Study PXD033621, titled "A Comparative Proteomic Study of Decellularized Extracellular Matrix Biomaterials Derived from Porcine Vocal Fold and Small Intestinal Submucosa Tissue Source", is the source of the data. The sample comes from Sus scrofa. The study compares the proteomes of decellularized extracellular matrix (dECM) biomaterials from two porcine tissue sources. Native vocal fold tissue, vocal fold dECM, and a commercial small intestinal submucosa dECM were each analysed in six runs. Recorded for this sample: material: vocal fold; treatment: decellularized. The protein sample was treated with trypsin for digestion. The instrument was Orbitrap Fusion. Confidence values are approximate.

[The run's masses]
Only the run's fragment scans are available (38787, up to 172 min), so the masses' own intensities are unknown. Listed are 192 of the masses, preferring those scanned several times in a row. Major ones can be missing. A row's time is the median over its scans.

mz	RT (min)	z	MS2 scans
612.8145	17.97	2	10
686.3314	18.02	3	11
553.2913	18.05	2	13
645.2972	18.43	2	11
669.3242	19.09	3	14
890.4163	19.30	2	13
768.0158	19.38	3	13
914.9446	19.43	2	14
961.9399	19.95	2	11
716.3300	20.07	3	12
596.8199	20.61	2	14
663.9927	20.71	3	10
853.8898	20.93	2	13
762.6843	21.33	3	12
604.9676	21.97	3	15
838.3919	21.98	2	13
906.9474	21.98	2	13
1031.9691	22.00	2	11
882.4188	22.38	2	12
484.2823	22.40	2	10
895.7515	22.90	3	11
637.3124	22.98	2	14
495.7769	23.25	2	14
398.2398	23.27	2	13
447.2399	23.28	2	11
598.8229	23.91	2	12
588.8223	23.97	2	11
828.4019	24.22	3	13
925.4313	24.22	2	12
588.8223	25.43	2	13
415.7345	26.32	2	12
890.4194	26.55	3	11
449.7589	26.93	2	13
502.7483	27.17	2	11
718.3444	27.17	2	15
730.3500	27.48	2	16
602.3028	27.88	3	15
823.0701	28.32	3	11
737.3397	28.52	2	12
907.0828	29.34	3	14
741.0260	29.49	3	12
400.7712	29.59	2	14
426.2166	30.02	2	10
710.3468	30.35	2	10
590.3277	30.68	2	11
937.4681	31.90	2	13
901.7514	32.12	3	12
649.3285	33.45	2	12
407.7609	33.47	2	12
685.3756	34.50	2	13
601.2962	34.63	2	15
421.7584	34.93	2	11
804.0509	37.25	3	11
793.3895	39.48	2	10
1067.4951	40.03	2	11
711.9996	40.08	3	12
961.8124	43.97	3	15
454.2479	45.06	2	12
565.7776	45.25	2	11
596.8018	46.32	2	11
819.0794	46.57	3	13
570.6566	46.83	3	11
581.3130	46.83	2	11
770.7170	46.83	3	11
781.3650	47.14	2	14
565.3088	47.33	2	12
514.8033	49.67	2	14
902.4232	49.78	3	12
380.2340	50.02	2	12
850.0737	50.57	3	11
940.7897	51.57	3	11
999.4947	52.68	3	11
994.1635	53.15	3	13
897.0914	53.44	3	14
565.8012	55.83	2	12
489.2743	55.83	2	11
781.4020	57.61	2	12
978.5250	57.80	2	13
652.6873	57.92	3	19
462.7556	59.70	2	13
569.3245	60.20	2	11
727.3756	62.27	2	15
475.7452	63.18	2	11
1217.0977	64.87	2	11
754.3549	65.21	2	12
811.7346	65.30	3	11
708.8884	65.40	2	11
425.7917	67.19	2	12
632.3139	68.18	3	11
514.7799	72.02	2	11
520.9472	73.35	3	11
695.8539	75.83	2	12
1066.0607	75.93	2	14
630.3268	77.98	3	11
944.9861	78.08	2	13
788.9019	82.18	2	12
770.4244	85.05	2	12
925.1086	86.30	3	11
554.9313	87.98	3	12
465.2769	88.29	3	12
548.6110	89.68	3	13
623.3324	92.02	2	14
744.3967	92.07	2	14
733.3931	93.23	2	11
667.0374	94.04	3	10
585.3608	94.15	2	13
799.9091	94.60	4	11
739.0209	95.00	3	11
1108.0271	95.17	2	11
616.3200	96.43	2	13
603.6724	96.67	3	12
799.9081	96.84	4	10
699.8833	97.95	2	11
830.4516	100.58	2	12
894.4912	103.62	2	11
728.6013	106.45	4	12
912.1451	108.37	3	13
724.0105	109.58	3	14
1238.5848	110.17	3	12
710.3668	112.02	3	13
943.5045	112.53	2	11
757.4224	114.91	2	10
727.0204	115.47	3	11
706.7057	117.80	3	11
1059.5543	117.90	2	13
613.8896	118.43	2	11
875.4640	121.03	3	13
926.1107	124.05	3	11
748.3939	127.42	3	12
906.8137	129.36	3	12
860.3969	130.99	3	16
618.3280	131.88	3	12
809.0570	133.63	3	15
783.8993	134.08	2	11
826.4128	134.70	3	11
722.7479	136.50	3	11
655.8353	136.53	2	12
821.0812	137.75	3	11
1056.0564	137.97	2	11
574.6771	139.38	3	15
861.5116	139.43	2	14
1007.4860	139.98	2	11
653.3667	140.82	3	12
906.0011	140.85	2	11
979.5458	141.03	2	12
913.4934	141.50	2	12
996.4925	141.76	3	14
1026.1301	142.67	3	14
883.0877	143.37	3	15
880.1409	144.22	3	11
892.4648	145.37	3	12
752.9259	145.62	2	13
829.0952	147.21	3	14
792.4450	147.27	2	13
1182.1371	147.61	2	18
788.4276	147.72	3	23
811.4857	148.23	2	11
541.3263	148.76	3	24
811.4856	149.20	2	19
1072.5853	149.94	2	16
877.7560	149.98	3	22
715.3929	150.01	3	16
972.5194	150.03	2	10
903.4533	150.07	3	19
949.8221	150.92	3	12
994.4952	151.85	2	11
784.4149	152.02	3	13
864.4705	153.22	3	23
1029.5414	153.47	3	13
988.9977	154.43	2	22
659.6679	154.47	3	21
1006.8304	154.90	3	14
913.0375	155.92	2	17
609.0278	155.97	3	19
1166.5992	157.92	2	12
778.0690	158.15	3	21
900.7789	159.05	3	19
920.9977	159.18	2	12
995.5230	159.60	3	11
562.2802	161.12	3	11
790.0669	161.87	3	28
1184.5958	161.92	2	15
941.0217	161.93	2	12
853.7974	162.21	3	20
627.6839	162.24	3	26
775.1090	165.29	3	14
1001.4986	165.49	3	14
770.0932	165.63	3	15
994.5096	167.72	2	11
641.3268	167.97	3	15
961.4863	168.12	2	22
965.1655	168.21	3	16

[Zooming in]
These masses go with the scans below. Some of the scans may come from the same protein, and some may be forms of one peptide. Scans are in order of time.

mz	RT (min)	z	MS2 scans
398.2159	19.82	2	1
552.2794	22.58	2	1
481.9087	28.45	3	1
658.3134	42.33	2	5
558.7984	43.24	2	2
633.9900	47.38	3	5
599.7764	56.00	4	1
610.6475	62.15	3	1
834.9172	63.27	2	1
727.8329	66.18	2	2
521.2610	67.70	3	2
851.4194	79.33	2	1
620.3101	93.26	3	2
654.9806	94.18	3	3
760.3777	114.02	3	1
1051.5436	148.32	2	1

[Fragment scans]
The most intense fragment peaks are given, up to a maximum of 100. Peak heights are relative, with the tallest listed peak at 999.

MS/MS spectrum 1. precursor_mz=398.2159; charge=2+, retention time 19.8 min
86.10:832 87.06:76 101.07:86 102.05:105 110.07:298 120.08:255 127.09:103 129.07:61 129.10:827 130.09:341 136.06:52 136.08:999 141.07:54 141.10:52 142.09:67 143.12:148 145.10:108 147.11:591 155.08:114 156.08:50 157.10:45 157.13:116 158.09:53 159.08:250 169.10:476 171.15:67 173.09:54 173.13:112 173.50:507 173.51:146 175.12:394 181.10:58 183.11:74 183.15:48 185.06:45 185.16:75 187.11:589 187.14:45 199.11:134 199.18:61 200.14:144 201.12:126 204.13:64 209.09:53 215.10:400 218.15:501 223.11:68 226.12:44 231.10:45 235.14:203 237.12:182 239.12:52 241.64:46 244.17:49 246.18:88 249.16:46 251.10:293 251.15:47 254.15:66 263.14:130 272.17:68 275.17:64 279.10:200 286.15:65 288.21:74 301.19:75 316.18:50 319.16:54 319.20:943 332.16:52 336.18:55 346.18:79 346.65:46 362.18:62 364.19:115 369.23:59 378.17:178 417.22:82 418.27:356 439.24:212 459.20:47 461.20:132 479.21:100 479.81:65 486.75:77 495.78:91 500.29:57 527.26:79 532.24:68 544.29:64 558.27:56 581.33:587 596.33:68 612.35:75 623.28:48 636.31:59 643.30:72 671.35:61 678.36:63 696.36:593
Ion assignments:
mz,ion
147.11,y1 +K
218.15,y2 +A
319.20,y3 +T
418.27,y4 +V
581.33,y5 +Y
696.36,y6 +D
215.10,b2 +VD
378.17,b3 +Y
129.10,y1-H2O
130.09,y1-NH3
200.14,y2-H2O
201.12,y2-NH3
301.19,y3-H2O
187.11,a2
346.18,internal YVT-H2O
364.19,internal YVT
479.21,internal DYVT
136.08,Y immonium
Suggested sequence: VDYVTAK [confident, 99%]

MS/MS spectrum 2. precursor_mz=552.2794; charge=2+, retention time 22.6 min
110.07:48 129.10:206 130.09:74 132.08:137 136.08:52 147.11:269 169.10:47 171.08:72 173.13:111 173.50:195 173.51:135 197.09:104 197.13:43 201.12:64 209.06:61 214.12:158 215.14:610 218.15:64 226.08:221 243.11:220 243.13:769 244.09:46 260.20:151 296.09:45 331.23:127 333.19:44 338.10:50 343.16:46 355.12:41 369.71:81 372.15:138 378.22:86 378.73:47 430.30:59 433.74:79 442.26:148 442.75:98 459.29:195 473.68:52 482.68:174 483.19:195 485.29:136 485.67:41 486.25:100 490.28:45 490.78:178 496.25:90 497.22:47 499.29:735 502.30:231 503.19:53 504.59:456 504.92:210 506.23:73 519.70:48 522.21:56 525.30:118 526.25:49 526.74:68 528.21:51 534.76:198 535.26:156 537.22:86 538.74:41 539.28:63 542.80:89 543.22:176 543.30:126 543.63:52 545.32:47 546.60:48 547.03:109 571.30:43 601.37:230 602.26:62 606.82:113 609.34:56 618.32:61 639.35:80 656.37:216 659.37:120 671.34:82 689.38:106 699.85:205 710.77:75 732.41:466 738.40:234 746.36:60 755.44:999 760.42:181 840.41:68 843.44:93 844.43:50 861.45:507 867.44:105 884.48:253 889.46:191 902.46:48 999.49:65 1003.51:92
Ion assignments:
mz,ion
147.11,y1 +K
260.20,y2 +I
502.30,y4 +NQ
601.37,y5 +V
732.41,y6 +M
861.45,y7 +E
243.11,b2 +NQ
372.15,b3 +E
503.19,b4 +M
602.26,b5 +V
129.10,y1-H2O
130.09,y1-NH3
843.44,y7-H2O
844.43,y7-NH3
486.25,y8-H2O++
226.08,b2-NH3
355.12,b3-NH3
Suggested sequence: NQEMVNQIK [confident, 99%]

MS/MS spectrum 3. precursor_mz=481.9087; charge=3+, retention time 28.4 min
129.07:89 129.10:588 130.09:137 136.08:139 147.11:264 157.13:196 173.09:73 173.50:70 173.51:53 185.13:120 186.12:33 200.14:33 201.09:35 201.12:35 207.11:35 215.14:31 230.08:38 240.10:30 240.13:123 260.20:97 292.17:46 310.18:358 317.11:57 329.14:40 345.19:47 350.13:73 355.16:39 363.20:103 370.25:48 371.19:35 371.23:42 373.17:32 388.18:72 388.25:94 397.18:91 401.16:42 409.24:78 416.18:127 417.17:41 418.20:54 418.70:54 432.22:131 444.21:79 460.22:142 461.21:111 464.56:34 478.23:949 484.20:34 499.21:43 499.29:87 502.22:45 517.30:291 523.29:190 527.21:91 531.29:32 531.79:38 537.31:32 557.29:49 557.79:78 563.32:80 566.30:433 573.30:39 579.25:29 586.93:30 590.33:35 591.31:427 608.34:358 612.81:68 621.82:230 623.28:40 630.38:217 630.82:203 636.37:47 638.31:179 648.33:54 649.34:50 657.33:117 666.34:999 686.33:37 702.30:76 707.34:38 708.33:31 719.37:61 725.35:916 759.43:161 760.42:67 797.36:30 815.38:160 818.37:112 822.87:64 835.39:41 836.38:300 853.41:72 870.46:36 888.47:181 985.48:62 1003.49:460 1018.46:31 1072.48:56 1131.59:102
Ion assignments:
mz,ion
147.11,y1 +K
310.18,y2 +Y
409.24,y3 +V
523.29,y4 +N
638.31,y5 +D
725.35,y6 +S
853.41,y7 +Q
200.14,b2 +KA
363.20,b3 +Y
478.23,b4 +D
591.31,b5 +L
719.37,b6 +Q
129.10,y1-H2O
130.09,y1-NH3
292.17,y2-H2O
707.34,y6-H2O
835.39,y7-H2O
836.38,y7-NH3
418.20,y7-H2O++
345.19,b3-H2O
460.22,b4-H2O
461.21,b4-NH3
573.30,b5-H2O
1018.46,b9-NH3
563.32,a5
317.11,internal SDN
329.14,internal DNV
350.13,internal AYD
416.18,internal SDNV
444.21,internal DLQS
136.08,Y immonium
418.70,y7-H2O++ isotope
Suggested sequence: KAYDLQSDNVYK [confident, 99%]
Further peaks fit a co-eluting peptide: IAEKDEEIEQLK, charge 3, m/z 482.26; its peaks: b2 185.13, y2 260.20, y3 388.25, y4 517.30, b5 557.29, y5 630.38, b6 686.33, y6 759.43, b7 815.38, y7 888.47, y8 1003.49, y9 1131.59

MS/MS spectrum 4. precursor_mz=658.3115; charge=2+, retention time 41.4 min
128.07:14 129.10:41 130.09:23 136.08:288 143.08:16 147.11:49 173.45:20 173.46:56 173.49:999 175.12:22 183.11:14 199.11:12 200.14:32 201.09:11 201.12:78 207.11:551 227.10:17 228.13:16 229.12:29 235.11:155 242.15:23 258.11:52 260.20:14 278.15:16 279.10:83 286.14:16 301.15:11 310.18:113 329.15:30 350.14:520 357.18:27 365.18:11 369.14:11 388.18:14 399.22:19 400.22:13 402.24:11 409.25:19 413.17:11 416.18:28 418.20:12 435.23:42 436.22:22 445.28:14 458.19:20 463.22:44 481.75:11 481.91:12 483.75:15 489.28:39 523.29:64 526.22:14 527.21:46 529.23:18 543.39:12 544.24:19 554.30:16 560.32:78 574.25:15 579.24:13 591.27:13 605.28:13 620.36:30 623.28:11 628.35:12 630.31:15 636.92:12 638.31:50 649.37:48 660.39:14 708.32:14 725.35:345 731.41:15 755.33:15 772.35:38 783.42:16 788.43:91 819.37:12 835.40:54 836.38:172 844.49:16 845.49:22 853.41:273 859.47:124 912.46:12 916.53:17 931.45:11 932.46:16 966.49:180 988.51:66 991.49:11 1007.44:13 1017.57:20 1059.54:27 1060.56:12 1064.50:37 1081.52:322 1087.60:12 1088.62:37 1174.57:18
Against scan 3, this peptide measures about 128.10 Da lighter. Shared peaks include that scan's y1, y2, y3, y4, y5, y6 and y7. Shifted by that mass: scan 3's b3 to 235.11 (b2 here), b4 to 350.14 (b3 here), b5 to 463.22 (b4 here), b6 to 591.27 (b5 here).
Ion assignments:
mz,ion
147.11,y1 +K
310.18,y2 +Y
409.25,y3 +V
523.29,y4 +N
638.31,y5 +D
725.35,y6 +S
853.41,y7 +Q
966.49,y8 +L
483.75,y8++
1081.52,y9 +D
235.11,b2 +AY
350.14,b3 +D
463.22,b4 +L
591.27,b5 +Q
129.10,y1-H2O
130.09,y1-NH3
708.32,y6-NH3
835.40,y7-H2O
836.38,y7-NH3
418.20,y7-H2O++
1064.50,y9-NH3
574.25,b5-NH3
207.11,a2
435.23,a4
201.12,internal DL-CO
229.12,internal DL
242.15,internal LQ
279.10,internal YD
329.15,internal DNV
357.18,internal DLQ
416.18,internal SDNV
136.08,Y immonium
Suggested sequence: AYDLQSDNVYK [confident, 99%]

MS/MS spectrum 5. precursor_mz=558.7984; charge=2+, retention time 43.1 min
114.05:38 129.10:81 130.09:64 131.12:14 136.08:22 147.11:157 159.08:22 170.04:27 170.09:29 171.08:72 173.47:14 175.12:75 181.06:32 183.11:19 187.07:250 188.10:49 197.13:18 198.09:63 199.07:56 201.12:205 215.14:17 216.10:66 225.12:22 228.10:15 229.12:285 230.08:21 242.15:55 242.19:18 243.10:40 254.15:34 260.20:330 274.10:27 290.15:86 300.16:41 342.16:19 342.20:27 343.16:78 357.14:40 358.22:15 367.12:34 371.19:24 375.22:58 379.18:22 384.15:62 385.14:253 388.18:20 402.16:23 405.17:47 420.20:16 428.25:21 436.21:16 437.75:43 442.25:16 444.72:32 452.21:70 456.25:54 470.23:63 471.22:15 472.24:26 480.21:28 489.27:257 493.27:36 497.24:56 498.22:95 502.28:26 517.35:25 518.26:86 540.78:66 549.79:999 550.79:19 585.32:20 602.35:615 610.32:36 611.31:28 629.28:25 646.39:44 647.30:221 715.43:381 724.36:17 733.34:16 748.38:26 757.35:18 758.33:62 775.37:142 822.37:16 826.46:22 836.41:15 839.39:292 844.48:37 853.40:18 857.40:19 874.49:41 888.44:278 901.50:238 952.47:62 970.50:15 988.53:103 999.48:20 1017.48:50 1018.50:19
Ion assignments:
mz,ion
147.11,y1 +K
260.20,y2 +I
375.22,y3 +D
489.27,y4 +N
602.35,y5 +L
715.43,y6 +I
358.22,y6++
844.48,y7 +E
901.50,y8 +G
988.53,y9 +S
216.10,b2 +QS
402.16,b4 +GE
857.40,b8
129.10,y1-H2O
130.09,y1-NH3
242.19,y2-H2O
472.24,y4-NH3
585.32,y5-NH3
826.46,y7-H2O
198.09,b2-H2O
199.07,b2-NH3
384.15,b4-H2O
385.14,b4-NH3
497.24,b5-H2O
498.22,b5-NH3
610.32,b6-H2O
611.31,b6-NH3
724.36,b7-H2O
839.39,b8-H2O
952.47,b9-H2O
188.10,a2
549.79,prec-H2O++
159.08,internal GE-CO
187.07,internal GE
201.12,internal DI-CO
229.12,internal DI
230.08,internal ND
274.10,internal SGE
300.16,internal GEI
343.16,internal LND
456.25,internal ILND
Suggested sequence: QSGEILNDIK [confident, 99%]

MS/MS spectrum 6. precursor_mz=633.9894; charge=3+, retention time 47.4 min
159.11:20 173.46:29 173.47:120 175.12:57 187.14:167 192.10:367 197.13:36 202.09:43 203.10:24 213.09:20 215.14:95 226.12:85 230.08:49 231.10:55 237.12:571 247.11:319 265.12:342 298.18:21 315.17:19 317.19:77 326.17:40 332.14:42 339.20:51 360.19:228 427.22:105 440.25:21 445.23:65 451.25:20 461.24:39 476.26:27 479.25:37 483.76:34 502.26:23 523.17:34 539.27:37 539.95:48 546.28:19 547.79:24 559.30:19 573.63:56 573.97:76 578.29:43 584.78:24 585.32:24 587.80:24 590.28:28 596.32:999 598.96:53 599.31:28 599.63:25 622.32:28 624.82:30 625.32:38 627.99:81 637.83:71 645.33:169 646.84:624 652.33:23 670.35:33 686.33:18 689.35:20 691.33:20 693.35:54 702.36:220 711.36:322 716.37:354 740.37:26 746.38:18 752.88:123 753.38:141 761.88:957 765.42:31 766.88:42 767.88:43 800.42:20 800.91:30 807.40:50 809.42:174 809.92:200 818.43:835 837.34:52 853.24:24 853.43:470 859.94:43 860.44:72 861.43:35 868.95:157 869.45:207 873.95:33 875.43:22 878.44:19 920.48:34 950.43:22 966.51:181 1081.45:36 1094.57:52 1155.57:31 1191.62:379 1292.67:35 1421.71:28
Ion assignments:
mz,ion
175.12,y1 +R
317.19,y3 +AA
645.33,y6 +AQE
716.37,y7 +A
853.43,y8 +H
427.22,y8++
966.51,y9 +L
483.76,y9++
1094.57,y10 +Q
547.79,y10++
1191.62,y11 +P
596.32,y11++
1292.67,y12 +T
646.84,y12++
1421.71,y13 +E
711.36,y13++
761.88,y14++ +T
818.43,y15++ +L
868.95,y16++ +T
265.12,b2 +YT
479.25,b4 +LT
539.27,y10-NH3++
587.80,y11-NH3++
637.83,y12-H2O++
702.36,y13-H2O++
752.88,y14-H2O++
809.42,y15-H2O++
859.94,y16-H2O++
860.44,y16-NH3++
247.11,b2-H2O
360.19,b3-H2O
461.24,b4-H2O
590.28,b5-H2O
691.33,b6-H2O
237.12,a2
451.25,a4
627.99,prec-H2O+++
187.14,internal TL-CO
197.13,internal TL-H2O
203.10,internal TE-CO
213.09,internal TE-H2O
215.14,internal TL
226.12,internal PQ
231.10,internal TE
332.14,internal TET
339.20,internal PQL
440.25,internal TPQL
445.23,internal TLTE
476.26,internal PQLH
753.38,y14-H2O++ isotope
809.92,y15-H2O++ isotope
869.45,y16++ isotope
Suggested sequence: YTLTETPQLHAAQEAAR [confident, 99%]

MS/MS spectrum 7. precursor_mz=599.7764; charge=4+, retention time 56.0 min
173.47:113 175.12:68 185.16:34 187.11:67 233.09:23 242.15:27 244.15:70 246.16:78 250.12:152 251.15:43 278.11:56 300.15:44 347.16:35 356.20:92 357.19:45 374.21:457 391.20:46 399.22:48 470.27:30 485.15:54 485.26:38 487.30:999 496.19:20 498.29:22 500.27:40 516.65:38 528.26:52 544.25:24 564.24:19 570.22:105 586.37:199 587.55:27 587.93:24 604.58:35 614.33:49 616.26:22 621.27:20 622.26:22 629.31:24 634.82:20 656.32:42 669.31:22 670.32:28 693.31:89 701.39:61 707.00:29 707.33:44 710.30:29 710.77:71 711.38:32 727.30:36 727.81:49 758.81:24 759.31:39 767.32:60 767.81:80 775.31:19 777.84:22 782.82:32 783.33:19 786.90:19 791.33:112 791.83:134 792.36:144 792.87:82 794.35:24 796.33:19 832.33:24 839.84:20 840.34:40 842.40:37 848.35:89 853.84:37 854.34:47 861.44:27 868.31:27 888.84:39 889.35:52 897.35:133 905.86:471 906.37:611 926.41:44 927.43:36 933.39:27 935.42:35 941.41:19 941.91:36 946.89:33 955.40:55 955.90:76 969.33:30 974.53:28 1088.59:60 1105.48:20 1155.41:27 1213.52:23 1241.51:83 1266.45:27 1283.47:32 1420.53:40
Ion assignments:
mz,ion
175.12,y1 +R
246.16,y2 +A
374.21,y3 +Q
487.30,y4 +I
244.15,y4++
586.37,y5 +V
701.39,y6 +D
777.84,y13++
669.31,y16+++ +HQW
707.00,y17+++ +L
278.11,b2 +NY
391.20,b3 +L
528.26,b4 +H
656.32,b5 +Q
842.40,b6 +W
1241.51,b9 +TC(cm)H
621.27,b9++
727.30,b11++ +PD
791.33,b12++ +Q
848.35,b13++ +N
905.86,b14++ +D
955.40,b15++ +V
357.19,y3-NH3
470.27,y4-NH3
926.41,b7-NH3
782.82,b12-NH3++
839.84,b13-NH3++
897.35,b14-NH3++
946.89,b15-NH3++
250.12,a2
1213.52,a9
242.15,internal IQ
251.15,internal LH
570.22,internal PDQND
707.33,y17+++ isotope
727.81,b11++ isotope
791.83,b12++ isotope
840.34,b13-NH3++ isotope
906.37,b14++ isotope
955.90,b15++ isotope
Suggested sequence: NYLHQWTC(cm)HPDQNDVIQAR [confident, 99%]

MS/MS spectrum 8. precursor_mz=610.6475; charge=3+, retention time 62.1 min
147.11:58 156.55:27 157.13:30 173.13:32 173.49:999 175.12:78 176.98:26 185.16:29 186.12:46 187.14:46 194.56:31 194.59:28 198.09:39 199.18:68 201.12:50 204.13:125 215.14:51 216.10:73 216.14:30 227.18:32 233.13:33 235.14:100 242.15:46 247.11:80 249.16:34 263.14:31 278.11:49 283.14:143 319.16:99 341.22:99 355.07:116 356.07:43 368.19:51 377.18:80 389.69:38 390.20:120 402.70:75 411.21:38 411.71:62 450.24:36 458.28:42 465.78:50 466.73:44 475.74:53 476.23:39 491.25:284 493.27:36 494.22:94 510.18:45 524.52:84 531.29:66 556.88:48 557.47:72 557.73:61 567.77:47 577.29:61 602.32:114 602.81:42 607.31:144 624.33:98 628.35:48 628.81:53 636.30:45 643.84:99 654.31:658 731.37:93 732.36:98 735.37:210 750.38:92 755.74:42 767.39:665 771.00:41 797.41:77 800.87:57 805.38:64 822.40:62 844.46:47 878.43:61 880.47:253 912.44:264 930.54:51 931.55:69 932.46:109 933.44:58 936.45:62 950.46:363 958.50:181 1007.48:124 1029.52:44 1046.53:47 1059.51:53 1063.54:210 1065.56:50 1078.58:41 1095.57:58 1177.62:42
Ion assignments:
mz,ion
147.11,y1 +K
204.13,y2 +G
319.16,y3 +D
390.20,y4 +A
491.25,y5 +T
654.31,y6 +Y
767.39,y7 +L
880.47,y8 +I
1095.57,y10 +SQ
216.14,b2 +KS
494.22,b4 +YD
607.31,b5 +L
735.37,b6 +Q
368.19,b6++
822.40,b7 +S
411.71,b7++
950.46,b8 +Q
475.74,b8++
1063.54,b9 +I
186.12,y2-H2O
636.30,y6-H2O
805.38,b7-NH3
402.70,b7-H2O++
466.73,b8-H2O++
198.09,internal QS-H2O
199.18,internal IL-CO
216.10,internal QS
227.18,internal IL
242.15,internal LQ
Suggested sequence: KSYDLQSQILYTADGK [confident, 99%]

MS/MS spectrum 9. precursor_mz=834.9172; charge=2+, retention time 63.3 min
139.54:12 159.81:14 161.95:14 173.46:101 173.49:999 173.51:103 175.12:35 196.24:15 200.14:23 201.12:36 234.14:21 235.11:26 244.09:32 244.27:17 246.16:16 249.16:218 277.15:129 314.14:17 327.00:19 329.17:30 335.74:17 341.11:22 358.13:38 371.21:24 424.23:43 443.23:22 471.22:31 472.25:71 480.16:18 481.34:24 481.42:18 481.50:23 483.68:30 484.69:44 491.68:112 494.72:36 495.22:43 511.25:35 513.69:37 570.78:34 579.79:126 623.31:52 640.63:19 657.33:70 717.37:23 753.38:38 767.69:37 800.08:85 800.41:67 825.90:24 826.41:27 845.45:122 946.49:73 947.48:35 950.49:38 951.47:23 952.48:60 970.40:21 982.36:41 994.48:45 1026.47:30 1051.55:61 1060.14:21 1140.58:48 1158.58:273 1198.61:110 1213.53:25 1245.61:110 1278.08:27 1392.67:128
Ion assignments:
mz,ion
234.14,y2 +SK
371.21,y3 +H
472.25,y4 +T
845.45,y7 +PYI
946.49,y8 +T
1158.58,y10 +PD
579.79,y10++
1245.61,y11 +S
623.31,y11++
1392.67,y12 +F
753.38,y13++ +I
277.15,b2 +YI
424.23,b3 +F
511.25,b4 +S
1140.58,y10-H2O
570.78,y10-H2O++
249.16,a2
825.90,prec-H2O++
826.41,prec-NH3++
Suggested sequence: YIFSPDTPYITHSK [confident, 99%]

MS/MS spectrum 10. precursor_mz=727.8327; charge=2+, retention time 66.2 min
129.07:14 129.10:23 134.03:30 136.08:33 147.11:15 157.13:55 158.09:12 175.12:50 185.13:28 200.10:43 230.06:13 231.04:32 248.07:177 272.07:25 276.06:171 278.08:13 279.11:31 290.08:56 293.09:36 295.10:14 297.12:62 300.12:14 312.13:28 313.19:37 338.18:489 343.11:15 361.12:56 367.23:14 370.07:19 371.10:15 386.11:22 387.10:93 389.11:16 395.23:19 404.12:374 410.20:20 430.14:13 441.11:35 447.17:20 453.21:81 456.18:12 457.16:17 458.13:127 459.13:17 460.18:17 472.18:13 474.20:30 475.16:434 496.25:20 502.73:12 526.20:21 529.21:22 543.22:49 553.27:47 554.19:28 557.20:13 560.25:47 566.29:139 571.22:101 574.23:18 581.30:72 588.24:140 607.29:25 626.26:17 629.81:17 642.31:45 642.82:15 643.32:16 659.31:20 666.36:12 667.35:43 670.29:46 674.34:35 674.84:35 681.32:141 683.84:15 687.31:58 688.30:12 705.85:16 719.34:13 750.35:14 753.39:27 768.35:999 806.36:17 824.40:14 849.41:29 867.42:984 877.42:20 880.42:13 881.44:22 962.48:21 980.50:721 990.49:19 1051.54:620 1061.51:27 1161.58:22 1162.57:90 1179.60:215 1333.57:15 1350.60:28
Ion assignments:
mz,ion
175.12,y1 +R
338.18,y2 +Y
453.21,y3 +D
566.29,y4 +I
681.32,y5 +D
768.35,y6 +S
867.42,y7 +V
980.50,y8 +L
1051.54,y9 +A
1179.60,y10 +Q
276.06,b2 +NC(cm)
404.12,b3 +Q
475.16,b4 +A
588.24,b5 +L
687.31,b6 +V
158.09,y1-NH3
849.41,y7-H2O
1161.58,y10-H2O
1162.57,y10-NH3
581.30,y10-H2O++
386.11,b3-H2O
387.10,b3-NH3
458.13,b4-NH3
571.22,b5-NH3
670.29,b6-NH3
248.07,a2
447.17,a4
560.25,a5
659.31,a6
157.13,internal AL-CO
185.13,internal AL
200.10,internal QA
290.08,internal C(cm)Q
313.19,internal QAL
361.12,internal C(cm)QA
474.20,internal C(cm)QAL
136.08,Y immonium
Suggested sequence: NC(cm)QALVSDIDYR [confident, 99%]

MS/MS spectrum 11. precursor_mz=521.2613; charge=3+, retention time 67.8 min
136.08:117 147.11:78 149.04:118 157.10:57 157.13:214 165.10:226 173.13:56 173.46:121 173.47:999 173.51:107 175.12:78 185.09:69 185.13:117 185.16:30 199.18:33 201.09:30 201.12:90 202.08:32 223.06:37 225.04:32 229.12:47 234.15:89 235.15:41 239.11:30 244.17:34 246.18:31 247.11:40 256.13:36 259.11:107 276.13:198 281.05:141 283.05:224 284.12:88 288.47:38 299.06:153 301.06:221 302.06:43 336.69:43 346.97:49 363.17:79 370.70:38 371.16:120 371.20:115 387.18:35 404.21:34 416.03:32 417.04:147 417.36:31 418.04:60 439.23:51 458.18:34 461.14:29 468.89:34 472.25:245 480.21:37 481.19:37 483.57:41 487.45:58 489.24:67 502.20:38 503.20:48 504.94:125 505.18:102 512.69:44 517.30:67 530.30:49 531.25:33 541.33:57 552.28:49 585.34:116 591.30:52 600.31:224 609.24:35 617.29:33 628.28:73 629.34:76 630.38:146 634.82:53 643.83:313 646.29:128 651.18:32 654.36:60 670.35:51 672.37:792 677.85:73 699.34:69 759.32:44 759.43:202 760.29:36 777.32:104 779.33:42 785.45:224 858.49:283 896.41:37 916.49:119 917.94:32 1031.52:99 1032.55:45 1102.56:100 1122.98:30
Ion assignments:
mz,ion
147.11,y1 +K
234.15,y2 +S
371.20,y3 +H
472.25,y4 +T
585.34,y5 +I
672.37,y6 +S
336.69,y6++
785.45,y7 +L
916.49,y8 +M
1031.52,y9 +D
1102.56,y10 +A
600.31,y11++ +P
643.83,y12++ +S
276.13,b2 +FQ
363.17,b3 +S
531.25,b5 +PA
646.29,b6 +D
777.32,b7 +M
654.36,y6-H2O
591.30,y11-H2O++
634.82,y12-H2O++
259.11,b2-NH3
628.28,b6-H2O
759.32,b7-H2O
760.29,b7-NH3
256.13,internal SPA
284.12,internal PAD
371.16,internal SPAD
439.23,internal SITH
Suggested sequence: FQSPADMLSITHSK [confident, 99%]

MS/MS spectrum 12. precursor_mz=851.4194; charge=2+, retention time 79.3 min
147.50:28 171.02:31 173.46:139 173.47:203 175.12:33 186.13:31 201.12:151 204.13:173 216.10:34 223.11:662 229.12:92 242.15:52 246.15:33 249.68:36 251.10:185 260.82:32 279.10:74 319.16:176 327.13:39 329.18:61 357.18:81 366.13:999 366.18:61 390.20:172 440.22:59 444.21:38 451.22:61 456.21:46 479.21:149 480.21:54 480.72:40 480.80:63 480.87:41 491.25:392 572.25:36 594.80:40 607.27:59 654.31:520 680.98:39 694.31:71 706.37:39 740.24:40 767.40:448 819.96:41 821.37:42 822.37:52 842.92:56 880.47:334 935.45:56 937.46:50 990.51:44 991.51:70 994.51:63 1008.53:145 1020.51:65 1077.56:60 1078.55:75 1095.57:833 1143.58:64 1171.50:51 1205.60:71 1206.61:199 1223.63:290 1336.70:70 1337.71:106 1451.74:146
Compared with scan 8, the neutral mass is about 128.10 Da lighter. Recurring here: scan 8's y2, y3, y4, y5, y6, y7, y8 and y10. Shifted by that mass: scan 8's b4 to 366.13 (b3 here), b5 to 479.21 (b4 here), b6 to 607.27 (b5 here), b7 to 694.31 (b6 here), b9 to 935.45 (b8 here).
Ion assignments:
mz,ion
204.13,y2 +GK
319.16,y3 +D
390.20,y4 +A
491.25,y5 +T
654.31,y6 +Y
767.40,y7 +L
880.47,y8 +I
1008.53,y9 +Q
1095.57,y10 +S
1223.63,y11 +Q
1336.70,y12 +L
1451.74,y13 +D
251.10,b2 +SY
366.13,b3 +D
479.21,b4 +L
607.27,b5 +Q
694.31,b6 +S
935.45,b8 +QI
186.13,y2-H2O
991.51,y9-NH3
1077.56,y10-H2O
1078.55,y10-NH3
1206.61,y11-NH3
223.11,a2
451.22,a4
842.92,prec-NH3++
201.12,internal DL-CO
216.10,internal QS
229.12,internal DL
242.15,internal LQ
279.10,internal YD
329.18,internal LQS
357.18,internal DLQ
444.21,internal DLQS
1337.71,y12 isotope
Suggested sequence: SYDLQSQILYTADGK [confident, 99%]

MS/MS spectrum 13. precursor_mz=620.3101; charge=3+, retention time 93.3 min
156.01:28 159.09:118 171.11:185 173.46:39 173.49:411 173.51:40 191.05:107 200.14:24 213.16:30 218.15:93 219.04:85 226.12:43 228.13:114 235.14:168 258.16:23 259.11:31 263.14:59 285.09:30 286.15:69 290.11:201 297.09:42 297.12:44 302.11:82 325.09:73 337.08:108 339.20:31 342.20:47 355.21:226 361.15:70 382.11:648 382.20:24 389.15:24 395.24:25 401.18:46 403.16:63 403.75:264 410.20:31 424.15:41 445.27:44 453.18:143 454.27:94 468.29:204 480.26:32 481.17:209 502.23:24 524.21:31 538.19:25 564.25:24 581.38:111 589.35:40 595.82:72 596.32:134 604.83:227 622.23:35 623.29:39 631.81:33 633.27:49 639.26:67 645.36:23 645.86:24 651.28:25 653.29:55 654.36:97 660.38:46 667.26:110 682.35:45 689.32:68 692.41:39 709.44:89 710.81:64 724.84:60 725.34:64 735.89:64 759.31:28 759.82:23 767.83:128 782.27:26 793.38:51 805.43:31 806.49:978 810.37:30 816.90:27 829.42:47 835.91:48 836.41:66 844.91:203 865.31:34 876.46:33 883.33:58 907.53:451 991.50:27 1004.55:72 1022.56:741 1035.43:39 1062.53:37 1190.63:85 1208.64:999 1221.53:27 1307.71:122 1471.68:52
Ion assignments:
mz,ion
218.15,y2 +AK
355.21,y3 +H
468.29,y4 +L
581.38,y5 +I
709.44,y6 +Q
806.49,y7 +P
403.75,y7++
907.53,y8 +T
454.27,y8++
1022.56,y9 +D
1208.64,y10 +W
604.83,y10++
1307.71,y11 +V
654.36,y11++
735.89,y12++ +Y
844.91,y14++ +GC(cm)
171.11,b2 +GI
228.13,b3 +G
389.15,b4 +C(cm)
651.28,b6 +YV
692.41,y6-NH3
395.24,y7-NH3++
445.27,y8-H2O++
1004.55,y9-H2O
1190.63,y10-H2O
595.82,y10-H2O++
596.32,y10-NH3++
645.36,y11-H2O++
835.91,y14-H2O++
633.27,b6-H2O
1035.43,b9-H2O
200.14,a3
361.15,a4
623.29,a6
191.05,internal GC(cm)-CO
219.04,internal GC(cm)
226.12,internal PQ
235.14,internal YV-CO
258.16,internal VW-CO
263.14,internal YV
286.15,internal VW
297.09,internal C(cm)Y-CO
302.11,internal WD
325.09,internal C(cm)Y
339.20,internal PQI
382.11,internal GC(cm)Y
401.18,internal VWD
403.16,internal WDT
424.15,internal C(cm)YV
481.17,internal GC(cm)YV
502.23,internal VWDT
564.25,internal YVWD
589.35,internal PQILH
660.38,internal PQILHA
159.09,W immonium
645.86,y11-H2O++ isotope
836.41,y14-H2O++ isotope
Suggested sequence: GIGC(cm)YVWDTPQILHAK [confident, 99%]

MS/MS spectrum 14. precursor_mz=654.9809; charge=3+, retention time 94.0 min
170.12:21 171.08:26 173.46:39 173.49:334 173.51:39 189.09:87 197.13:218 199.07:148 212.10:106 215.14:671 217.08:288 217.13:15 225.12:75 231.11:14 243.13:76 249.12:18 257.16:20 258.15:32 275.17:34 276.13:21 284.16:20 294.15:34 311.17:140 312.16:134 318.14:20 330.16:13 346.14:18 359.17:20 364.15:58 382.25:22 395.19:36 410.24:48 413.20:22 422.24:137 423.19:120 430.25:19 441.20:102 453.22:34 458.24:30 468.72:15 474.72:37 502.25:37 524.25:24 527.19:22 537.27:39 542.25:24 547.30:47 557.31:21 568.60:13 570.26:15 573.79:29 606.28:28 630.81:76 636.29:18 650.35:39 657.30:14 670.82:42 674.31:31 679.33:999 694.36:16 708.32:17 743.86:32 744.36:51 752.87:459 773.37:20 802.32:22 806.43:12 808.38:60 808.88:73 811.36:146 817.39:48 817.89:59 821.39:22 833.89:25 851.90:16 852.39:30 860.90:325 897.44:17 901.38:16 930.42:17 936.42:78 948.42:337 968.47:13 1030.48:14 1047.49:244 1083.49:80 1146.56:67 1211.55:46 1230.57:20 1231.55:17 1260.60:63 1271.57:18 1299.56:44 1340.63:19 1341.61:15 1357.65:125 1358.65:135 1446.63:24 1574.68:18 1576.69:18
Ion assignments:
mz,ion
275.17,y2 +QK
422.24,y3 +F
537.27,y4 +D
650.35,y5 +L
811.36,y6 +C(cm)
948.42,y7 +H
474.72,y7++
1047.49,y8 +V
524.25,y8++
1146.56,y9 +V
573.79,y9++
1260.60,y10 +N
630.81,y10++
1357.65,y11 +P
679.33,y11++
752.87,y12++ +F
860.90,y14++ +SE
243.13,b2 +EI
330.16,b3 +S
606.28,b5 +EF
657.30,b11++
257.16,y2-H2O
258.15,y2-NH3
930.42,y7-H2O
1340.63,y11-NH3
670.82,y11-NH3++
743.86,y12-H2O++
744.36,y12-NH3++
808.38,y13-H2O++
808.88,y13-NH3++
851.90,y14-H2O++
852.39,y14-NH3++
225.12,b2-H2O
312.16,b3-H2O
441.20,b4-H2O
215.14,a2
189.09,internal SE-CO
199.07,internal SE-H2O
212.10,internal PN
217.08,internal SE
276.13,internal FQ
311.17,internal PNV
346.14,internal SEF-H2O
359.17,internal FPN
364.15,internal SEF
410.24,internal PNVV
458.24,internal FPNV
527.19,internal HC(cm)LD
547.30,internal PNVVH
708.32,internal PNVVHC(cm)
1358.65,y11 isotope
Suggested sequence: EISEFPNVVHC(cm)LDFQK [confident, 99%]

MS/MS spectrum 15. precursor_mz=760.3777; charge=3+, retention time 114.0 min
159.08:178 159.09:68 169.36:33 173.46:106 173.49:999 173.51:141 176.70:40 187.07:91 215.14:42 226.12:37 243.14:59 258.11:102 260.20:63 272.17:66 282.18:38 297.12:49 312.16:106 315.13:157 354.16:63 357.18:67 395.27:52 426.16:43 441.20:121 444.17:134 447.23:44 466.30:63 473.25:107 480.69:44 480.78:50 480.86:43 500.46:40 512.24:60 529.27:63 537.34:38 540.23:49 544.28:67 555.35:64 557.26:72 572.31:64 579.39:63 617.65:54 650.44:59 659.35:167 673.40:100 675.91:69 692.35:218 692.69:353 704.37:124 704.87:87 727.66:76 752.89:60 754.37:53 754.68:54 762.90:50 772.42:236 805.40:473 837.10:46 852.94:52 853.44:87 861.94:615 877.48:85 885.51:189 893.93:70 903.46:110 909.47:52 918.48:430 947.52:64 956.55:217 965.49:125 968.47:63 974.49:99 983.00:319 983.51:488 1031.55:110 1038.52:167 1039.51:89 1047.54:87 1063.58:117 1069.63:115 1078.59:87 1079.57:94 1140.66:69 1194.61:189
Ion assignments:
mz,ion
260.20,y2 +LK
673.40,y5 +LNW
903.46,y7 +DD
1031.55,y8 +K
1194.61,y9 +Y
704.37,y11++ +NV
805.40,y13++ +SD
861.94,y14++ +L
918.48,y15++ +I
983.00,y16++ +E
187.07,b2 +N(deam)A
315.13,b3 +Q
444.17,b4 +E
557.26,b5 +I
852.94,y14-H2O++
853.44,y14-NH3++
909.47,y15-H2O++
974.49,y16-NH3++
1038.52,y17-NH3++
297.12,b3-H2O
426.16,b4-H2O
540.23,b5-NH3
159.08,a2
754.37,prec-H2O+++
159.09,W immonium
983.51,y16++ isotope
Suggested sequence: N(deam)AQEILSDNVYKDDLNWLK [confident, 98%]

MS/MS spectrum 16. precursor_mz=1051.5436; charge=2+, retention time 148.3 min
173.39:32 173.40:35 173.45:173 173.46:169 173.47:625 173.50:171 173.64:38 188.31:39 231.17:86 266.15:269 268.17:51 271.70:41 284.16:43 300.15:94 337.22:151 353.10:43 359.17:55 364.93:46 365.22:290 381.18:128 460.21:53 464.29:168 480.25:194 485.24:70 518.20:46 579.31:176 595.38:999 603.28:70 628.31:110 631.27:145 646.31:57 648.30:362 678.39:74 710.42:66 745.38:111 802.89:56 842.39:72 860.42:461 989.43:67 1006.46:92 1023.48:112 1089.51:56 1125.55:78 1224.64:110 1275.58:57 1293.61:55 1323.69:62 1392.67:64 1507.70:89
Ion assignments:
mz,ion
231.17,y2 +VL
595.38,y6
710.42,y7 +D
300.15,b3 +DAL
485.24,b5 +AN
648.30,b6 +Y
1006.46,b9 +PNF
1293.61,b12 +TSV
1392.67,b13 +V
1507.70,b14 +D
631.27,b6-NH3
989.43,b9-NH3
1089.51,b10-H2O
1275.58,b12-H2O
266.15,internal PPA
268.17,internal PAV
359.17,internal PNF
365.22,internal PPAV
381.18,internal DPPA
464.29,internal PPAVV
Suggested sequence: DALANYPNFTSVVDPPAVVL [probable, 90%]

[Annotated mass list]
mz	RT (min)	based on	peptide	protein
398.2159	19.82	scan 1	VDYVTAK	Nebulin isoform 3 (A0A481BBQ7)
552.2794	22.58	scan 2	NQEMVNQIK	Nebulin isoform 3 (A0A481BBQ7)
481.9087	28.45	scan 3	KAYDLQSDNVYK	Nebulin isoform 3 (A0A481BBQ7)
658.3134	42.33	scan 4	AYDLQSDNVYK	Nebulin isoform 3 (A0A481BBQ7)
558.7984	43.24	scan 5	QSGEILNDIK	Nebulin isoform 3 (A0A481BBQ7)
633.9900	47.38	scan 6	YTLTETPQLHAAQEAAR	Nebulin isoform 3 (A0A481BBQ7)
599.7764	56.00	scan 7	NYLHQWTC(cm)HPDQNDVIQAR	Nebulin isoform 3 (A0A481BBQ7)
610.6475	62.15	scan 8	KSYDLQSQILYTADGK	Nebulin isoform 3 (A0A481BBQ7)
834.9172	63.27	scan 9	YIFSPDTPYITHSK	Nebulin isoform 3 (A0A481BBQ7)
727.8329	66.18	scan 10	NC(cm)QALVSDIDYR	Nebulin isoform 3 (A0A481BBQ7)
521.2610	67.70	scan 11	FQSPADMLSITHSK	Nebulin isoform 3 (A0A481BBQ7)
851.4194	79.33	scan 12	SYDLQSQILYTADGK	Nebulin isoform 3 (A0A481BBQ7)
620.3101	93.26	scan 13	GIGC(cm)YVWDTPQILHAK	Nebulin isoform 3 (A0A481BBQ7)
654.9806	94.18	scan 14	EISEFPNVVHC(cm)LDFQK	Nebulin isoform 3 (A0A481BBQ7)
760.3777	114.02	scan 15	N(deam)AQEILSDNVYKDDLNWLK	Nebulin isoform 3 (A0A481BBQ7)
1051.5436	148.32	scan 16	DALANYPNFTSVVDPPAVVL	Nebulin isoform 3 (A0A481BBQ7)

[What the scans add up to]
- Scans 1, 2, 3, 4, 5, 6, 7, 8, 9, 10, 11, 12, 13, 14, 15 and 16: 16 peptides of Nebulin isoform 3 (A0A481BBQ7). These scans cover residues 4028-4053, 4134-4150, 4162-4178, 4296-4326, 4351-4359, 4363-4382, 4407-4420, 4483-4498 and 4561-4611 of its 6704 residues.